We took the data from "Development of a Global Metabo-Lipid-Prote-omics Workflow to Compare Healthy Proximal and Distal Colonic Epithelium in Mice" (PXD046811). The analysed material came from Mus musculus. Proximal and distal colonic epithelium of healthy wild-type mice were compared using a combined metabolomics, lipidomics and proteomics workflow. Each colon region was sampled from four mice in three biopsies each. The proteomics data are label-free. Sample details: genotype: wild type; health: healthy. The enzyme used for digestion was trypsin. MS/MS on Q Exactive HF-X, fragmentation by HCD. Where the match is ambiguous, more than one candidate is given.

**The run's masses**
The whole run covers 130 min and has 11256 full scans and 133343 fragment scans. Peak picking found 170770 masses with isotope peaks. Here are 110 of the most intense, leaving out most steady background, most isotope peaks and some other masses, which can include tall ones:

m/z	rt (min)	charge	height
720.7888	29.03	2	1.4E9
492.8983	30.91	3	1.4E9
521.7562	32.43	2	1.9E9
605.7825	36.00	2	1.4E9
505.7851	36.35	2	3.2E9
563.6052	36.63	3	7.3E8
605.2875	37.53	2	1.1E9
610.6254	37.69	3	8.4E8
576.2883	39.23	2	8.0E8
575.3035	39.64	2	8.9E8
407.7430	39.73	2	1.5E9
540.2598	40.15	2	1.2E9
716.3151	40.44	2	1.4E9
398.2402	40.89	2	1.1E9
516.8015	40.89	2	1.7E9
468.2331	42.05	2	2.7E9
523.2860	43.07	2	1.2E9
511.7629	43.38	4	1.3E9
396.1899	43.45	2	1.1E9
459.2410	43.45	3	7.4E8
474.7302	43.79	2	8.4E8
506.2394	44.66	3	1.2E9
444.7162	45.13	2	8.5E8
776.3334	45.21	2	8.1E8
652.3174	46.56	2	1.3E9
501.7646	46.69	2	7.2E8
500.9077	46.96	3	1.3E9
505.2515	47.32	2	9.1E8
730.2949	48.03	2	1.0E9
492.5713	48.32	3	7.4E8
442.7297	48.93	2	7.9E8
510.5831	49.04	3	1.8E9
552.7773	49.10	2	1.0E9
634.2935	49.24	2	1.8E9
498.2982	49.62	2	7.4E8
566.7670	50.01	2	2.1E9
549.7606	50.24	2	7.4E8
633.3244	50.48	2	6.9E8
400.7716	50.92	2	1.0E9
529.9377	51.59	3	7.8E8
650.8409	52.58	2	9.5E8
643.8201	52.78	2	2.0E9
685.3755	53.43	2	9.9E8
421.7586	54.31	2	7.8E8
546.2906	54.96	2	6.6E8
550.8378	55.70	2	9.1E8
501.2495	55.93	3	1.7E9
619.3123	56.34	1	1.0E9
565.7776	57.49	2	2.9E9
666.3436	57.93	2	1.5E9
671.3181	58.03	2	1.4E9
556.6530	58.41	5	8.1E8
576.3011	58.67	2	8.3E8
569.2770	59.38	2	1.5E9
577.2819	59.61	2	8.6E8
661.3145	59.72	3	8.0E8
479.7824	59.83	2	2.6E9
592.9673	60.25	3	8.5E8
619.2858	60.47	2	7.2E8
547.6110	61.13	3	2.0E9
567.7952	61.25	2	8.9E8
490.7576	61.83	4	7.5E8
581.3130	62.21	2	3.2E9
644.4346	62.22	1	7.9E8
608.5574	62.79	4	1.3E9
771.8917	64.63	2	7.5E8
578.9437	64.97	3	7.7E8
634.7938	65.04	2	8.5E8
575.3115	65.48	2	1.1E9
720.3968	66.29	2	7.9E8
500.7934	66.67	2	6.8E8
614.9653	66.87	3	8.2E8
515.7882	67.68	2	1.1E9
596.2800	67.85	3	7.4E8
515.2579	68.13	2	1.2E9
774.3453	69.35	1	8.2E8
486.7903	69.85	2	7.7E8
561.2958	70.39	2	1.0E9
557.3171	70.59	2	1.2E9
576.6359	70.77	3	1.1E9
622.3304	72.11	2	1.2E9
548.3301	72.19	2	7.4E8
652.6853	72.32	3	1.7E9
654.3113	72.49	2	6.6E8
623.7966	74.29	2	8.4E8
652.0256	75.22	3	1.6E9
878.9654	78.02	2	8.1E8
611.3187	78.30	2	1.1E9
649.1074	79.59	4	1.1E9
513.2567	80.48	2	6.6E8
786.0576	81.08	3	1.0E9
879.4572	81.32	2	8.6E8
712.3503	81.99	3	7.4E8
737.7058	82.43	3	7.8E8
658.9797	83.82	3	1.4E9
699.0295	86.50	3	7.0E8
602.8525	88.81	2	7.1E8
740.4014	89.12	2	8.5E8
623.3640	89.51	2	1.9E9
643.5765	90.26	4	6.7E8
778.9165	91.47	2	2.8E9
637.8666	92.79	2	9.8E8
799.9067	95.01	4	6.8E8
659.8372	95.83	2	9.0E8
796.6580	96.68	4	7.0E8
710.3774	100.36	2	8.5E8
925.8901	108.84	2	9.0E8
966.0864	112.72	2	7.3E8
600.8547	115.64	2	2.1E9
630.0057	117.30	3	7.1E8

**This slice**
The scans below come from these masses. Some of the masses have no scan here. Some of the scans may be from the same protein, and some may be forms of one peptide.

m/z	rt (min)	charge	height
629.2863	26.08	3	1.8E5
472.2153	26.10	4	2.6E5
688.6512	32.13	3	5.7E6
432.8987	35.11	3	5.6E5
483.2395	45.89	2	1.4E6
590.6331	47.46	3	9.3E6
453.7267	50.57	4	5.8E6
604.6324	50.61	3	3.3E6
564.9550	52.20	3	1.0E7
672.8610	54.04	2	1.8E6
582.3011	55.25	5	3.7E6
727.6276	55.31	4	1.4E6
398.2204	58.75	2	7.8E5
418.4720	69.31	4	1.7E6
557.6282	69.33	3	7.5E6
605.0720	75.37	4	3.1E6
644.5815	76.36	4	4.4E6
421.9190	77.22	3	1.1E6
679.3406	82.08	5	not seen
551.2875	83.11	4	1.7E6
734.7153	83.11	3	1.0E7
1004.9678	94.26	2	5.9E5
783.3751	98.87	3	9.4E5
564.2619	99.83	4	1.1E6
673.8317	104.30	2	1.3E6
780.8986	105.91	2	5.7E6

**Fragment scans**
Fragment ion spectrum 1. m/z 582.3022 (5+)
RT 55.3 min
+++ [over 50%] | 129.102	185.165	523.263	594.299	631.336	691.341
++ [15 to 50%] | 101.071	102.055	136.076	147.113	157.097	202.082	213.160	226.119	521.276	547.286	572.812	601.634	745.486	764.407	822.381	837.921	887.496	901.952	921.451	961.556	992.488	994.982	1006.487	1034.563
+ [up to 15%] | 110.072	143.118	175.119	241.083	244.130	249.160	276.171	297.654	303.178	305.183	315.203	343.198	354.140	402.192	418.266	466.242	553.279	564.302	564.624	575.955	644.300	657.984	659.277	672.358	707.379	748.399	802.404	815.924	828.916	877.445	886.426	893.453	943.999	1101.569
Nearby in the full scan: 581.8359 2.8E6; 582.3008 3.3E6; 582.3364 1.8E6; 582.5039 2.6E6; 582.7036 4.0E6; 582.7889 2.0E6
Candidate sequences:
- VIPVHSSHSAPIRPSYSAQEGLAGYQR (prob. 0.90)
Marked peaks: y1 (175.119) | y2 (303.178) | y3 (466.242) | y4 (523.263) | y5 (594.299) | y5^2 (297.654) | y6 (707.379) | y7 (764.407) | y8 (893.453) | b2 (213.160) | b18^2 (943.999) | b19^3 (672.358) | a2 (185.165) | immonium Q (101.071) | immonium E (102.055) | immonium H (110.072) | immonium Y (136.076)

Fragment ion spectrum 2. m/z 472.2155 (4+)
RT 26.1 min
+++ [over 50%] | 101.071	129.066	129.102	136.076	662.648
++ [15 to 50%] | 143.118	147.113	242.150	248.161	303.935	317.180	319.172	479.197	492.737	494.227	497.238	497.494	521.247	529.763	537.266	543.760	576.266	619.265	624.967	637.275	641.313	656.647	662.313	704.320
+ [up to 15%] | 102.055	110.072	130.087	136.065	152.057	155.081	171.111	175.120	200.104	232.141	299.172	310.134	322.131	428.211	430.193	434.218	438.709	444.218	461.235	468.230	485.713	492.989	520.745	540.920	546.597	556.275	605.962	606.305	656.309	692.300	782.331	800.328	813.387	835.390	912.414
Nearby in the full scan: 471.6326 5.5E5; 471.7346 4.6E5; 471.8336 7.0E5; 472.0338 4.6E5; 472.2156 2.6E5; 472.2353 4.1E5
Candidate sequences:
- KGGC(+57.02)NRGEQVYGTC(+57.02)SGR (prob. 0.99)
Marked peaks: y1 (175.120) | y2 (232.141) | y3 (319.172) | y4 (479.197) | y6 (637.275) | y7 (800.328) | b8^2 (430.193) | b9^2 (494.227) | b10^2 (543.760) | b13^2 (704.320) | y6-18 (619.265) | y6-18^2 (310.134) | y7-18 (782.331) | b9-17^2 (485.713) | immonium Q (101.071) | immonium E (102.055) | immonium Y (136.076)

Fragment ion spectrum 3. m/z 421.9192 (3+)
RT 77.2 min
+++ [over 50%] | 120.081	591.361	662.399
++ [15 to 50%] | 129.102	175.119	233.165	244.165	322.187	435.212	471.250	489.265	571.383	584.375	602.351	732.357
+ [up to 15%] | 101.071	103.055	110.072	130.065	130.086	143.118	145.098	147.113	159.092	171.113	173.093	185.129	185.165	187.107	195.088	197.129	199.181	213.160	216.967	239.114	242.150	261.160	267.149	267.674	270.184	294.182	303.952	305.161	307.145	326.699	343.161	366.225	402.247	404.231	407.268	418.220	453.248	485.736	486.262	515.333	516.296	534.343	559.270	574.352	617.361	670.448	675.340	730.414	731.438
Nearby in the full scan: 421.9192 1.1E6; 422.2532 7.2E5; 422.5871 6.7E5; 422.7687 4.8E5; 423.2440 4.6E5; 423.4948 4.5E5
Candidate sequences:
- KTGTTIAGLVFR (prob. 0.99)
Marked peaks: y1 (175.119) | y2 (322.187) | y4 (534.343) | y4^2 (267.674) | y5 (591.361) | y6 (662.399) | b5 (489.265) | b6 (602.351) | b8 (730.414) | y2-17 (305.161) | y3-17 (404.231) | internal GL-28 (143.118) | internal GL (171.113) | internal IA (185.129) | internal LV-28 (185.165) | internal LV (213.160) | internal IAG (242.150) | internal GLV (270.184) | immonium F (120.081)

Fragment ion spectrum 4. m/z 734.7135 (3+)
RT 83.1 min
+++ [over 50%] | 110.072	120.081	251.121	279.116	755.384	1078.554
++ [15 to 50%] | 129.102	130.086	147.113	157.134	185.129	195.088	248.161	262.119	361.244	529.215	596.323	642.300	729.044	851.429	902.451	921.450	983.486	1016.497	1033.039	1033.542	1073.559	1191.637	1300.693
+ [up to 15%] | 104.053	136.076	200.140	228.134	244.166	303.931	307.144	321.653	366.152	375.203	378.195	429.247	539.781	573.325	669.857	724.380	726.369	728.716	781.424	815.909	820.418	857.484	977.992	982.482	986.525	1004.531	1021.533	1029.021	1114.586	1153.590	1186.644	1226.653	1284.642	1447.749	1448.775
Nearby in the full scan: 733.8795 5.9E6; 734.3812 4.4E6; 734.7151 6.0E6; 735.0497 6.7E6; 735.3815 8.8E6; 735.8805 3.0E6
Candidate sequences:
- HGGNYLLFNLSEQRPDITK (prob. 0.99)
Marked peaks: y1 (147.113) | y2 (248.161) | y3 (361.244) | y5 (573.325) | y7 (857.484) | y7^2 (429.247) | y8 (986.525) | y9 (1073.559) | y10 (1186.644) | y11 (1300.693) | y12 (1447.749) | y12^2 (724.380) | y17^2 (1004.531) | y18^2 (1033.039) | b2 (195.088) | b4 (366.152) | b5 (529.215) | b6 (642.300) | b6^2 (321.653) | b7 (755.384) | b7^2 (378.195) | b8 (902.451) | b9 (1016.497) | b16^2 (921.450) | b17^2 (977.992) | y1-18 (129.102) | y1-17 (130.086) | precursor-18^3 (728.716) | precursor-17^3 (729.044) | internal NL-28 (200.140) | internal NL (228.134) | internal FN (262.119) | internal LFN (375.203) | immonium H (110.072) | immonium F (120.081) | immonium Y (136.076) | y18^2 13C (1033.542)

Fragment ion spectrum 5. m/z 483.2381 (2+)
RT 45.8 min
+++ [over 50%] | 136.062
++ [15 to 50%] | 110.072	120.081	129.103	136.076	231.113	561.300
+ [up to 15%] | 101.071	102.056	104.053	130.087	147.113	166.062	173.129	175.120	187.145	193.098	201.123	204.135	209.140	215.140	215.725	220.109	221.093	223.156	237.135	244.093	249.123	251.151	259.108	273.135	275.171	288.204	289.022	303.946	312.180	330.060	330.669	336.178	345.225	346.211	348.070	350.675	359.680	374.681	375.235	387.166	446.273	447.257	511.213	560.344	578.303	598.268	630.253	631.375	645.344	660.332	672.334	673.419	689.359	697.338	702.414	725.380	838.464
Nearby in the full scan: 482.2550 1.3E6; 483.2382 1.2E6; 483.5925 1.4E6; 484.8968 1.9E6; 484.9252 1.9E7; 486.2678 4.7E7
Candidate sequences:
- EFQDASLR (prob. 0.99)
Marked peaks: y1 (175.120) | y2 (288.204) | y3 (375.235) | y4 (446.273) | y5 (561.300) | y6 (689.359) | y6-17 (672.334) | y6-18^2 (336.178) | b2-18 (259.108) | b3-18 (387.166) | a1 (102.056) | a2 (249.123) | immonium Q (101.071) | immonium F (120.081)

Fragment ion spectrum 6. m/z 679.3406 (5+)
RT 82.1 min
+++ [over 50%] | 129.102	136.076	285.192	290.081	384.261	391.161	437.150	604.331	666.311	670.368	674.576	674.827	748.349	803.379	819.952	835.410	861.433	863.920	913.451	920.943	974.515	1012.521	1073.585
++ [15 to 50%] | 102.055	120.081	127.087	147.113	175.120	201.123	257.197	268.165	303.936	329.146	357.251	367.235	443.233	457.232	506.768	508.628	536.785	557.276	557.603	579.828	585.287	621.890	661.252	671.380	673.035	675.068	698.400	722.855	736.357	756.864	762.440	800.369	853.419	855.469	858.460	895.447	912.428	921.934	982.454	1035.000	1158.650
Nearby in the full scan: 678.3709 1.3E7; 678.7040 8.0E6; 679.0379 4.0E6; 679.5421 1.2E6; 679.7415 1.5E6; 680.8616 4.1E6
Candidate sequences:
- YQGHVGASLVVGGVDLNGPQLYEVHPHGSYSR (prob. 0.90)
Marked peaks: y1 (175.120) | y7 (803.379) | y11^2 (666.311) | y12^2 (722.855) | y14^2 (835.410) | y14^3 (557.276) | y15^2 (863.920) | y16^2 (920.943) | y18^2 (1035.000) | b5 (585.287) | b8 (800.369) | b9 (913.451) | b9^2 (457.232) | b10 (1012.521) | b10^2 (506.768) | y16-17^2 (912.428) | b9-18 (895.447) | internal GGVD (329.146) | immonium E (102.055) | immonium Y (136.076)

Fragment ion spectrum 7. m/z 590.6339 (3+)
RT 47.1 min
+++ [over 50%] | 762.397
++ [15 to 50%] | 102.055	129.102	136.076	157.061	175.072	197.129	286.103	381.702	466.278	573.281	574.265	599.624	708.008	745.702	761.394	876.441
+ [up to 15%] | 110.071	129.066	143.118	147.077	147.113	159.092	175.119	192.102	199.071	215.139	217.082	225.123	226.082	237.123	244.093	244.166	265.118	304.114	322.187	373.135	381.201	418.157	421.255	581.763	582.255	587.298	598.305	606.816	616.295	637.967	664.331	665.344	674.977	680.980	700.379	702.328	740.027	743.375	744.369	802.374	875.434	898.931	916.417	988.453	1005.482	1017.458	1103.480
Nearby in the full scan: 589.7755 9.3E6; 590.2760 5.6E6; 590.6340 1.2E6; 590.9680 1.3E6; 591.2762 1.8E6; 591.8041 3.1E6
Candidate sequences:
- GLNSWQQQQPHPPPR (prob. 0.90)
Marked peaks: y1 (175.119) | y4 (466.278) | y10^2 (606.816) | y12^2 (743.375) | y10-17^2 (598.305) | a2 (143.118) | immonium H (110.071) | immonium W (159.092)

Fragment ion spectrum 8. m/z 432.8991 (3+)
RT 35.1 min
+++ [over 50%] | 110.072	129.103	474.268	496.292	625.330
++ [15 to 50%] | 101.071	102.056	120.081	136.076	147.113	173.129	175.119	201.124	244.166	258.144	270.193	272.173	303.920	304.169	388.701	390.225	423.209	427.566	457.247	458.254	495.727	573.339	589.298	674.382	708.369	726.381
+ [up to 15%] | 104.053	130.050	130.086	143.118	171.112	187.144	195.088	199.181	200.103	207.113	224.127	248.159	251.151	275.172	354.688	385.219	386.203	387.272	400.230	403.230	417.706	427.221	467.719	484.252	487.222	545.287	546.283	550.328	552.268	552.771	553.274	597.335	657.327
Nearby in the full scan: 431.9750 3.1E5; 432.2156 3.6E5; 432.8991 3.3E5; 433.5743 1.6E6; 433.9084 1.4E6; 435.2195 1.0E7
Candidate sequences:
- HLSHSNAYVIR (prob. 0.65)
- LEENRGPPQQK selected as M+1 (prob. 0.10)
More than one sequence is compatible with the scan.
Marked peaks for the leading candidate: y1 (175.119) | y3 (387.272) | y4 (550.328) | b2 (251.151) | b10-17^2 (553.274) | precursor-17^3 (427.221) | immonium H (110.072) | immonium Y (136.076)
Probably mixed in: RLPEETVAQQK, charge 3, m/z 433.57; its peaks: y1 (147.113) | b2 (270.193) | y2 (275.172) | y3 (403.230) | y4 (474.268) | y5 (573.339) | b5 (625.330) | y6 (674.382) | b6 (726.381)

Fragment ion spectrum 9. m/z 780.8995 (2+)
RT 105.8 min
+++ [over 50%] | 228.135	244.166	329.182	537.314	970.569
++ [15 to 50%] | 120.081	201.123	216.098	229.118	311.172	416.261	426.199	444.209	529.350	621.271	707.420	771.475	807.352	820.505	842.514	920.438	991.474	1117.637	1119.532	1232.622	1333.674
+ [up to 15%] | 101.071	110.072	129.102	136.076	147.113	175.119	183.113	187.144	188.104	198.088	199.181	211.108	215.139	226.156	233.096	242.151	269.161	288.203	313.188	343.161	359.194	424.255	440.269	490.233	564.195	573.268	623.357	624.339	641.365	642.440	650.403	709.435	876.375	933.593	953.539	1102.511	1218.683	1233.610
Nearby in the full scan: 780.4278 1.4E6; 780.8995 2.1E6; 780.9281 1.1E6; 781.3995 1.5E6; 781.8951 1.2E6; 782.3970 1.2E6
Candidate sequences:
- INTLQAIWMMDPK (prob. 0.99)
Marked peaks: y1 (147.113) | y2 (244.166) | y3 (359.194) | y4 (490.233) | y5 (621.271) | y6 (807.352) | y7 (920.438) | y8 (991.474) | y9 (1119.532) | y10 (1232.622) | y11 (1333.674) | b2 (228.135) | b3 (329.182) | b6 (641.365) | y1-18 (129.102) | y2-18 (226.156) | y9-17 (1102.511) | b2-17 (211.108) | b3-18 (311.172) | b4-18 (424.255) | b6-18 (623.357) | b6-17 (624.339) | internal TL-28 (187.144) | internal NT-28 (188.104) | internal NT-18 (198.088) | internal TL (215.139) | internal NT (216.098) | internal LQ (242.151) | internal LQA (313.188) | internal WMMD (564.195) | immonium Q (101.071)
Probably mixed in: DINTFQAEILQLR, charge 2, m/z 780.93; its peaks: y1 (175.119) | b2 (229.118) | y2 (288.203) | b3 (343.161) | y3 (416.261) | b4 (444.209) | y4 (529.350) | y6 (771.475) | y7 (842.514) | y8 (970.569) | y9 (1117.637) | y10 (1218.683)

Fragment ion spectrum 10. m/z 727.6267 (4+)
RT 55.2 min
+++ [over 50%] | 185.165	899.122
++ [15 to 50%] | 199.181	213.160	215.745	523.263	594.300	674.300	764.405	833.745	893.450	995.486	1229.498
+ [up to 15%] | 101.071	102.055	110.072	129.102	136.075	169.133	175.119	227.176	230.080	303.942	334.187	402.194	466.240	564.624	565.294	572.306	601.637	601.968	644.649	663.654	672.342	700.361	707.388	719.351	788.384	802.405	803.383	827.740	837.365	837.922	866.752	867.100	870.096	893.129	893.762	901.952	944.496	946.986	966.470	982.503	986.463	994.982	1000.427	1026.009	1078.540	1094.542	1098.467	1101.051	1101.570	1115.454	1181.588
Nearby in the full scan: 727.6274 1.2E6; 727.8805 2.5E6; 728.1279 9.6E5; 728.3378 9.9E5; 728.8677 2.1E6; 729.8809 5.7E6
Same neutral mass as scan 1, in a different charge state and at about the same time. Shared peaks include that scan's b2, y1, y3, y4, y5, y6, y7 and y8.
Candidate sequences:
- VIPVHSSHSAPIRPSYSAQEGLAGYQR (prob. 0.99)
Marked peaks: y1 (175.119) | y3 (466.240) | y4 (523.263) | y5 (594.300) | y6 (707.388) | y7 (764.405) | y8 (893.450) | y17^2 (946.986) | y18^2 (982.503) | y19^2 (1026.009) | y20^2 (1094.542) | y22^2 (1181.588) | y23^3 (833.745) | y25^3 (899.122) | b2 (213.160) | b9 (944.496) | b21^2 (1101.051) | a2 (185.165) | internal PVH (334.187) | immonium Q (101.071) | immonium E (102.055) | immonium H (110.072) | immonium Y (136.075)

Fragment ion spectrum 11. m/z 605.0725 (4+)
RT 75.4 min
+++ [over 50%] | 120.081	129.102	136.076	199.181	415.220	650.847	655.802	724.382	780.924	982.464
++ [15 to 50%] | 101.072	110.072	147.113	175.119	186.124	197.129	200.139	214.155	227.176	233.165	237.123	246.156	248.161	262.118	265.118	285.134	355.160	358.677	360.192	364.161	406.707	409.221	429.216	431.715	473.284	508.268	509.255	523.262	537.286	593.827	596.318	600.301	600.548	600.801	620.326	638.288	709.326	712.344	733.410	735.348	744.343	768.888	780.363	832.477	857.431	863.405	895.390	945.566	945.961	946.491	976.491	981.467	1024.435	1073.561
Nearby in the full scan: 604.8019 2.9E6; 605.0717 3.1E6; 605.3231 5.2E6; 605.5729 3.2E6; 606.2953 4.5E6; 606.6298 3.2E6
Against scan 4, the neutral mass is about 215.14 Da heavier. Recurring here: scan 4's y1, y2, y9 and y12^2. Shifted by that mass, divided by the ion's charge: scan 4's b5 to 744.343 (b7 here), b6 to 857.431 (b8 here), b6^2 to 429.216 (b8^2 here).
Candidate sequences:
- SKHGGNYLLFNLSEQRPDITK (prob. 0.90)
Marked peaks: y1 (147.113) | y2 (248.161) | y9 (1073.561) | y9^2 (537.286) | y10^2 (593.827) | y11^2 (650.847) | y12^2 (724.382) | y13^2 (780.924) | b7 (744.343) | b8 (857.431) | b8^2 (429.216) | y1-18 (129.102) | b7-17^2 (364.161) | immonium Q (101.072) | immonium H (110.072) | immonium F (120.081) | immonium Y (136.076)

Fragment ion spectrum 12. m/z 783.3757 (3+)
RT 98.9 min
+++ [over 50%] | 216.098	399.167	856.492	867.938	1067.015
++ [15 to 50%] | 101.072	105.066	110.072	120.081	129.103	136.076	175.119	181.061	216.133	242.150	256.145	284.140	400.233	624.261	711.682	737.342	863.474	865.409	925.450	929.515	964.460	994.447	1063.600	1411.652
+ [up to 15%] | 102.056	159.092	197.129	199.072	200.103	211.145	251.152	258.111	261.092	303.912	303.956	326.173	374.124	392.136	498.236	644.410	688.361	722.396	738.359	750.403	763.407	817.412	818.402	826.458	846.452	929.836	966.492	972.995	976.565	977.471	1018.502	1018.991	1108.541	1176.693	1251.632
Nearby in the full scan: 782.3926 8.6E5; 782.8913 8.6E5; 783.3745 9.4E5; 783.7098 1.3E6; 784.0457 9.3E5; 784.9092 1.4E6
Candidate sequences:
- SQPWDPLIC(+57.02)SSIFEC(+57.02)KPQR (prob. 0.99)
Marked peaks: y1 (175.119) | y3 (400.233) | y5 (688.361) | y6 (817.412) | y7 (964.460) | y10 (1251.632) | y11 (1411.652) | y14^2 (867.938) | y15^2 (925.450) | y16^2 (1018.502) | y17^2 (1067.015) | y17^3 (711.682) | b2 (216.098) | b2-17 (199.072) | internal DPL (326.173) | internal PWD (399.167) | immonium Q (101.072) | immonium E (102.056) | immonium F (120.081) | immonium W (159.092)
Probably mixed in: LHDEEIQELQAQIQEQHVQIDVDVSKPDLTAALR, charge 5, m/z 782.61; its peaks: b2 (251.152) | b5 (624.261) | y6 (644.410) | y8 (856.492) | b7 (865.409) | b8 (994.447)

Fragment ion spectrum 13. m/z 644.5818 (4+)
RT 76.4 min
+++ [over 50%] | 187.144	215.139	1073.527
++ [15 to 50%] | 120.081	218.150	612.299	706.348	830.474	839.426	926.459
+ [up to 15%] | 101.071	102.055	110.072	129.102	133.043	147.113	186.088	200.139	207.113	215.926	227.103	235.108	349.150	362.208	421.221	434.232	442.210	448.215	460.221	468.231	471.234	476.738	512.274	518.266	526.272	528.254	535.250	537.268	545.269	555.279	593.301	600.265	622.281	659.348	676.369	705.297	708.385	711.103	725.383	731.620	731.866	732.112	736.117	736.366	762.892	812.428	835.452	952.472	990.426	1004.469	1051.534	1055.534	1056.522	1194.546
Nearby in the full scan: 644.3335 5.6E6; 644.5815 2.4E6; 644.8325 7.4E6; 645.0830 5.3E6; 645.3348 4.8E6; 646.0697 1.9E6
Candidate sequences:
- HKLVC(+57.02)EGQVLPEMEIHLQTDAK (prob. 0.90)
Marked peaks: y1 (147.113) | y2 (218.150) | y7 (812.428) | y10^2 (593.301) | y12^2 (706.348) | y12^3 (471.234) | y13^2 (762.892) | b8 (952.472) | b8^2 (476.738) | b9 (1051.534) | b9^2 (526.272) | y1-18 (129.102) | y2-18 (200.139) | immonium Q (101.071) | immonium E (102.055) | immonium H (110.072) | immonium C(cam) (133.043)
Probably mixed in: TLFSNLGSSYAK, charge 2, m/z 644.33; its peaks: b2 (215.139) | b3 (362.208) | y5 (555.279) | y6 (612.299) | b6 (676.369) | y7 (725.383) | y8 (839.426) | y9 (926.459) | y10 (1073.527)

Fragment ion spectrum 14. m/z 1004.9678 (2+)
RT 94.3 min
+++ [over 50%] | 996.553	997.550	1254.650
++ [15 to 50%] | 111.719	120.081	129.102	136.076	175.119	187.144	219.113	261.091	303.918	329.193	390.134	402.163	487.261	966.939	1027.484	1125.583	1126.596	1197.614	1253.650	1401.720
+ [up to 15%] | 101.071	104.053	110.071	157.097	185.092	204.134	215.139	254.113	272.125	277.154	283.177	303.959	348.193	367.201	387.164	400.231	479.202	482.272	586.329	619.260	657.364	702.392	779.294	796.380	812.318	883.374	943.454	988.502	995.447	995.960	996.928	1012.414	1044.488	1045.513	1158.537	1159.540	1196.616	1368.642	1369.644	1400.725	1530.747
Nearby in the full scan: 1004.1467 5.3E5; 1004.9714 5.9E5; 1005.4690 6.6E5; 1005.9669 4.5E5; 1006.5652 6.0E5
Candidate sequences: unknown

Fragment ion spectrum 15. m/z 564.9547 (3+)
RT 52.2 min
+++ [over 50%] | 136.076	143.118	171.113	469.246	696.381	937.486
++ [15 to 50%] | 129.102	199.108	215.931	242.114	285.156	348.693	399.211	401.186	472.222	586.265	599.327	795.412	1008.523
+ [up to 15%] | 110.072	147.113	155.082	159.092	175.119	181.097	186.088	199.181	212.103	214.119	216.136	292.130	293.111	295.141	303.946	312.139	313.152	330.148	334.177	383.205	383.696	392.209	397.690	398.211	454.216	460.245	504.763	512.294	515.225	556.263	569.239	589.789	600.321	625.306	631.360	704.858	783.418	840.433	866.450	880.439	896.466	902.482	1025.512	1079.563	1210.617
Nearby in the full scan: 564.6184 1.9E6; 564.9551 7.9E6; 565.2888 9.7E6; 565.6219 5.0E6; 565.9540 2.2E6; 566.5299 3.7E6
Candidate sequences:
- AVNPTMAAPGSPSLSHR (prob. 0.99)
Marked peaks: y1 (175.119) | y3 (399.211) | y4 (512.294) | y5 (599.327) | y6 (696.381) | y6^2 (348.693) | y7 (783.418) | y7^2 (392.209) | y8 (840.433) | y9 (937.486) | y9^2 (469.246) | y10 (1008.523) | y10^2 (504.763) | y11 (1079.563) | y14^2 (704.858) | b2 (171.113) | b3 (285.156) | y7-18^2 (383.205) | y7-17^2 (383.696) | y9-18^2 (460.245) | a2 (143.118) | internal PG (155.082) | internal PT-18 (181.097) | internal PT (199.108) | internal NP (212.103) | internal VN (214.119) | internal PGS (242.114) | internal NPT-18 (295.141) | internal PTM-18 (312.139) | internal NPT (313.152) | internal PTM (330.148) | internal PTMA (401.186) | internal PTMAA (472.222) | immonium H (110.072)

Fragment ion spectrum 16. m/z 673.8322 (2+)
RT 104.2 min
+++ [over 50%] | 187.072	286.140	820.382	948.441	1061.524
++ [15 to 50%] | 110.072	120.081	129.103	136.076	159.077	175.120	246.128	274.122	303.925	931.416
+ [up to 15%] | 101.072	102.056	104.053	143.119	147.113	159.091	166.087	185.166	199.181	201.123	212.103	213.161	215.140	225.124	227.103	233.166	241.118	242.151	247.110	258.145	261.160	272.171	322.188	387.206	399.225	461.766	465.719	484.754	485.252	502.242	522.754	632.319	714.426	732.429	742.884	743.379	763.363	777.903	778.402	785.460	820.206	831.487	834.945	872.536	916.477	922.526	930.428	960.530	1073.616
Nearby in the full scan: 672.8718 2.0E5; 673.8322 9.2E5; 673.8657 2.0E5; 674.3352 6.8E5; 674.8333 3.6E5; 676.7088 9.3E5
Candidate sequences:
- DAVLQGMFYFR (prob. 0.99)
Marked peaks: y1 (175.120) | y2 (322.188) | y3 (485.252) | y4 (632.319) | y5 (763.363) | y6 (820.382) | y7 (948.441) | y8 (1061.524) | b2 (187.072) | b3 (286.140) | b4 (399.225) | y7-17 (931.416) | y8-17^2 (522.754) | a2 (159.077) | a3 (258.145) | internal VL-28 (185.166) | internal VL (213.161) | internal LQ (242.151) | immonium Q (101.072) | immonium M (104.053) | immonium F (120.081) | immonium Y (136.076)

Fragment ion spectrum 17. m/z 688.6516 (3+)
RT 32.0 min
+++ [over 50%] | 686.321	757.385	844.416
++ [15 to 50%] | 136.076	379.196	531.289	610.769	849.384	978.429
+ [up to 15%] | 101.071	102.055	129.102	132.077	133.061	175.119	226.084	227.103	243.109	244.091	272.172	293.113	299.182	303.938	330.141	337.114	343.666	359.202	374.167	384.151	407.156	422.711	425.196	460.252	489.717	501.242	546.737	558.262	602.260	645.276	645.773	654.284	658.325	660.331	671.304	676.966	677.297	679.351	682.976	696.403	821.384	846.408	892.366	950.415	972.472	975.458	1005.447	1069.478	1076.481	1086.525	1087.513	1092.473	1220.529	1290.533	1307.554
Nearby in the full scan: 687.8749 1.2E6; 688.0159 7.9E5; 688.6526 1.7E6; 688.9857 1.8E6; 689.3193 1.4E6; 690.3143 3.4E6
Candidate sequences:
- RAASDGQYENQSPEATSPR (prob. 0.99)
Marked peaks: y1 (175.119) | y2 (272.172) | y3 (359.202) | y4 (460.252) | y5 (531.289) | y6 (660.331) | y7 (757.385) | y7^2 (379.196) | y8 (844.416) | y8^2 (422.711) | y9 (972.472) | y10 (1086.525) | b3 (299.182) | b5 (501.242) | b6 (558.262) | b7 (686.321) | b7^2 (343.666) | b8 (849.384) | b8^2 (425.196) | b9 (978.429) | b9^2 (489.717) | b10 (1092.473) | b10^2 (546.737) | b11 (1220.529) | b11^2 (610.769) | b12 (1307.554) | b12^2 (654.284) | b11-17^2 (602.260) | b12-17 (1290.533) | b12-18^2 (645.276) | b12-17^2 (645.773) | a7 (658.325) | a8 (821.384) | precursor-17^3 (682.976) | internal EN-18 (226.084) | internal PE (227.103) | internal NQ (243.109) | internal EN (244.091) | internal YE (293.113) | internal NQS (330.141) | internal YEN (407.156) | immonium Q (101.071) | immonium E (102.055) | immonium Y (136.076)

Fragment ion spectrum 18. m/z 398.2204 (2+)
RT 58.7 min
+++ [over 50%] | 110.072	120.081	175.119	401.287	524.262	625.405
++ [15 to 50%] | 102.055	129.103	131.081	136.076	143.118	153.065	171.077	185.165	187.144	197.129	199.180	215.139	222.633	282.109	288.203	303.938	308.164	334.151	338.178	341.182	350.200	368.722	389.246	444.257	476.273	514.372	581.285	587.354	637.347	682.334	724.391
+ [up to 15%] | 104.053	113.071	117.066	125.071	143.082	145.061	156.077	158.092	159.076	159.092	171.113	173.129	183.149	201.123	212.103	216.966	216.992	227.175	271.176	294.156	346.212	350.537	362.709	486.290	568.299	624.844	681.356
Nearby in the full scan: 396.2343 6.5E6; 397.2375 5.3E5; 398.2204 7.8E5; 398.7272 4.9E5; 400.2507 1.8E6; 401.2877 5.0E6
Candidate sequences:
- (-17.03)-QLEGLPR (prob. 0.35)
- SGSYLIR (prob. 0.15)
More than one sequence is compatible with the scan.
Marked peaks for the leading candidate: y1 (175.119) | b5 (524.262) | y1-17 (158.092) | a2 (197.129) | immonium E (102.055)

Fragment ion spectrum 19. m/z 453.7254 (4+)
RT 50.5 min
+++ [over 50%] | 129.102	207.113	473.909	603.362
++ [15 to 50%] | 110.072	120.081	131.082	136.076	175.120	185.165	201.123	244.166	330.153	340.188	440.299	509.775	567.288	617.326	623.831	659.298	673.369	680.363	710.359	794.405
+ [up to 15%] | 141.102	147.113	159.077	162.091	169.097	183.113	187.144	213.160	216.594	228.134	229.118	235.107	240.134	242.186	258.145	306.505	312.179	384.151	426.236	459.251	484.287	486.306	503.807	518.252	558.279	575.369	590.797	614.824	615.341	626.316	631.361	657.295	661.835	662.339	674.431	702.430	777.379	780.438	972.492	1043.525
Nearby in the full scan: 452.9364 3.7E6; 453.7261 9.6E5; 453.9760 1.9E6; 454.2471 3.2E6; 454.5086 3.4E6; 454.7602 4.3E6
Candidate sequences:
- SFSAPAAHAYGHETPLR (prob. 0.99)
Marked peaks: y1 (175.120) | y4 (486.306) | y5 (615.341) | y8 (972.492) | y9 (1043.525) | y10^2 (590.797) | y11^2 (626.316) | y12^2 (661.835) | y13^2 (710.359) | y13^3 (473.909) | b2 (235.107) | a2 (207.113) | internal APA (240.134) | immonium H (110.072) | immonium F (120.081) | immonium Y (136.076) | y12^2 13C (662.339)
Probably mixed in: RAVLYVPGNDEK, charge 3, m/z 454.25; its peaks: y1 (147.113) | b4 (440.299) | b5 (603.362) | y6 (659.298) | b6 (702.430)

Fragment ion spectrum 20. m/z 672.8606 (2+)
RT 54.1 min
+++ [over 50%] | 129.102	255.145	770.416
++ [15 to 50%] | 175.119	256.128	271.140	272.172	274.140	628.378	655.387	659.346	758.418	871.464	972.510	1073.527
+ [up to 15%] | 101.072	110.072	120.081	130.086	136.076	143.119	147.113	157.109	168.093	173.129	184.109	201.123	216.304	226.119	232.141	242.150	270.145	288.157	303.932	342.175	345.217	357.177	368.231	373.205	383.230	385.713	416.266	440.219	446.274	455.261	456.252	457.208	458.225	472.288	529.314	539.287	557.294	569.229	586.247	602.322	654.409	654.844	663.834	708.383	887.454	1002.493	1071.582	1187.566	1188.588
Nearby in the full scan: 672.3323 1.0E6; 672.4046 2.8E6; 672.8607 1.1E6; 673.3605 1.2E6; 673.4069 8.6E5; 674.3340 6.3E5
Candidate sequences:
- SSVVTTPGSPSLGR (prob. 0.99)
Marked peaks: y1 (175.119) | y2 (232.141) | y5 (529.314) | y8 (770.416) | y8^2 (385.713) | y9 (871.464) | y10 (972.510) | y11 (1071.582) | b3 (274.140) | b4 (373.205) | y1-18 (157.109) | b3-18 (256.128) | b6-18 (557.294) | internal TTPG (357.177) | internal PGSPSL (539.287)

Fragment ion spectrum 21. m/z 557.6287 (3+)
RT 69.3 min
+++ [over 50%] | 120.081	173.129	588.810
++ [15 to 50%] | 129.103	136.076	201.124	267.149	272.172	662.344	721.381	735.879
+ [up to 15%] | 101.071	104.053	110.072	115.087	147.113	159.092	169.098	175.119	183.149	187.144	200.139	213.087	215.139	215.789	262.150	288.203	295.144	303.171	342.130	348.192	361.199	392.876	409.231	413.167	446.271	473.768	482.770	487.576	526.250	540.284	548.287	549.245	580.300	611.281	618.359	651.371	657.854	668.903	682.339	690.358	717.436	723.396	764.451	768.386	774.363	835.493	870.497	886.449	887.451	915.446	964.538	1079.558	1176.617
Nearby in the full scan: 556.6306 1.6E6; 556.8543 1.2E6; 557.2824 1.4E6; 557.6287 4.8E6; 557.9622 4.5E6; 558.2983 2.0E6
Candidate sequences:
- SLFFPDEAINKHPR (prob. 0.99)
Marked peaks: y1 (175.119) | y2 (272.172) | y3 (409.231) | y5 (651.371) | y6 (764.451) | y7 (835.493) | y8 (964.538) | y8^2 (482.770) | y9 (1079.558) | y9^2 (540.284) | y10 (1176.617) | y10^2 (588.810) | y11^2 (662.344) | y12^2 (735.879) | b2 (201.124) | b3 (348.192) | y8-18^2 (473.768) | y10-17^2 (580.300) | a2 (173.129) | internal PD (213.087) | internal FF-28 (267.149) | internal FF (295.144) | internal PDE (342.130) | internal PDEA (413.167) | internal PDEAI (526.250) | immonium H (110.072) | immonium F (120.081)

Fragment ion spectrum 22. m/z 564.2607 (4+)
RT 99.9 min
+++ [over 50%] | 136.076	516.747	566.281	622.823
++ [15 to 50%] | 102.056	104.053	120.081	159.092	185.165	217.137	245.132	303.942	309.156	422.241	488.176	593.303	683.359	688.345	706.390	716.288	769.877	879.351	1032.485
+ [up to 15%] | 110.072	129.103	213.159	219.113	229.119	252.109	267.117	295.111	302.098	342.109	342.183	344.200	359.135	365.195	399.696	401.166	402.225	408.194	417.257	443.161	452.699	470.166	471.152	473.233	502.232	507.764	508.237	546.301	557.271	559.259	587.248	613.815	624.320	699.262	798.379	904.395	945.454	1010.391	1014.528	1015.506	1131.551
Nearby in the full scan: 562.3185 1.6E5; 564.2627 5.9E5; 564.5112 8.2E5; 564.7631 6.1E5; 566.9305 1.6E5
Candidate sequences:
- WGDEVEYMLVSFDHENRK (prob. 0.99)
Marked peaks: y3 (417.257) | y4 (546.301) | y5 (683.359) | y5^2 (342.183) | y6 (798.379) | y6^2 (399.696) | y7 (945.454) | y7^2 (473.233) | y8 (1032.485) | y8^2 (516.747) | y9 (1131.551) | y9^2 (566.281) | y10^2 (622.823) | y11^2 (688.345) | y12^2 (769.877) | b3 (359.135) | b4 (488.176) | b5 (587.248) | b6 (716.288) | b7 (879.351) | b8 (1010.391) | y1-18 (129.103) | y8-17^2 (508.237) | y9-18^2 (557.271) | y10-18^2 (613.815) | b4-18 (470.166) | internal LV-28 (185.165) | internal LV (213.159) | internal ML-28 (217.137) | internal EV (229.119) | internal ML (245.132) | internal YM-28 (267.117) | internal YM (295.111) | internal GDE (302.098) | internal MLV (344.200) | internal GDEV (401.166) | internal YML (408.194) | immonium E (102.056) | immonium M (104.053) | immonium H (110.072) | immonium F (120.081) | immonium Y (136.076) | immonium W (159.092)

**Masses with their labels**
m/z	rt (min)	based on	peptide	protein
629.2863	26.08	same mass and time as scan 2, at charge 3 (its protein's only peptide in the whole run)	KGGC(+57.02)NRGEQVYGTC(+57.02)SGR	Defa20 (rests on one peptide)
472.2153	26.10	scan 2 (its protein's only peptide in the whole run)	KGGC(+57.02)NRGEQVYGTC(+57.02)SGR	Defa20 (rests on one peptide)
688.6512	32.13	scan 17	RAASDGQYENQSPEATSPR	Tns1
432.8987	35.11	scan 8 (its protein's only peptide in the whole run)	HLSHSNAYVIR (uncertain)	Ap4m1, if the peptide is right (rests on one peptide)
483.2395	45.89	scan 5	EFQDASLR	Tbc1d1
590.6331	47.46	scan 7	GLNSWQQQQPHPPPR	Tns1
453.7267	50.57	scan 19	SFSAPAAHAYGHETPLR	Tns1
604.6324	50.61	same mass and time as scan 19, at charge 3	SFSAPAAHAYGHETPLR	Tns1
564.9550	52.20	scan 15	AVNPTMAAPGSPSLSHR	Tns1
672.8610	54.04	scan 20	SSVVTTPGSPSLGR	Tns1
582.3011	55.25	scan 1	VIPVHSSHSAPIRPSYSAQEGLAGYQR	Tns1
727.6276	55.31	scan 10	VIPVHSSHSAPIRPSYSAQEGLAGYQR	Tns1
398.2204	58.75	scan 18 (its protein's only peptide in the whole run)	(-17.03)-QLEGLPR (only a guess)	Nckap5l, if the peptide is right (rests on one peptide)
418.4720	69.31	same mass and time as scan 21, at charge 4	SLFFPDEAINKHPR	Gclc
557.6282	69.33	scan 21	SLFFPDEAINKHPR	Gclc
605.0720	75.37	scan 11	SKHGGNYLLFNLSEQRPDITK	Tns1
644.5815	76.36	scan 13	HKLVC(+57.02)EGQVLPEMEIHLQTDAK	Trap1
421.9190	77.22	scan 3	KTGTTIAGLVFR	Psmb10
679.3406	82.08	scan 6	YQGHVGASLVVGGVDLNGPQLYEVHPHGSYSR	Psmb10
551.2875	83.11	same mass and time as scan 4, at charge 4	HGGNYLLFNLSEQRPDITK	Tns1
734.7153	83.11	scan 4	HGGNYLLFNLSEQRPDITK	Tns1
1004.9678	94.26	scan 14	unknown	-
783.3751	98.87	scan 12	SQPWDPLIC(+57.02)SSIFEC(+57.02)KPQR	Tbc1d1
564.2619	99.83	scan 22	WGDEVEYMLVSFDHENRK	Gclc
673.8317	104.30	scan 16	DAVLQGMFYFR	Gclc
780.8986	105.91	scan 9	INTLQAIWMMDPK	Trap1

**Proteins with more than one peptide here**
- Scans 1, 4, 7, 10, 11, 15, 17, 19 and 20: 8 peptides of Tensin-1 (Tns1, E9Q0S6). These scans cover residues 220-240, 738-764, 817-831, 1051-1069, 1201-1217, 1353-1369 and 1415-1428 of its 1888 residues.
- Scans 3 and 6: 2 peptides of Proteasome subunit beta type-10 (Psmb10, O35955). These scans cover residues 37-48 and 129-160 of its 273 residues.
- Scans 5 and 12: 2 peptides of TBC1 domain family member 1 (Tbc1d1, Q60949). These scans cover residues 82-100 and 243-250 of its 1255 residues.
- Scans 9 and 13: 2 peptides of Heat shock protein 75 kDa, mitochondrial (Trap1, Q9CQN1). These scans cover residues 131-152 and 294-306 of its 706 residues.
- Scans 16, 21 and 22: 3 peptides of Glutamate--cysteine ligase catalytic subunit (Gclc, P97494). These scans cover residues 47-64, 172-185 and 477-487 of its 637 residues.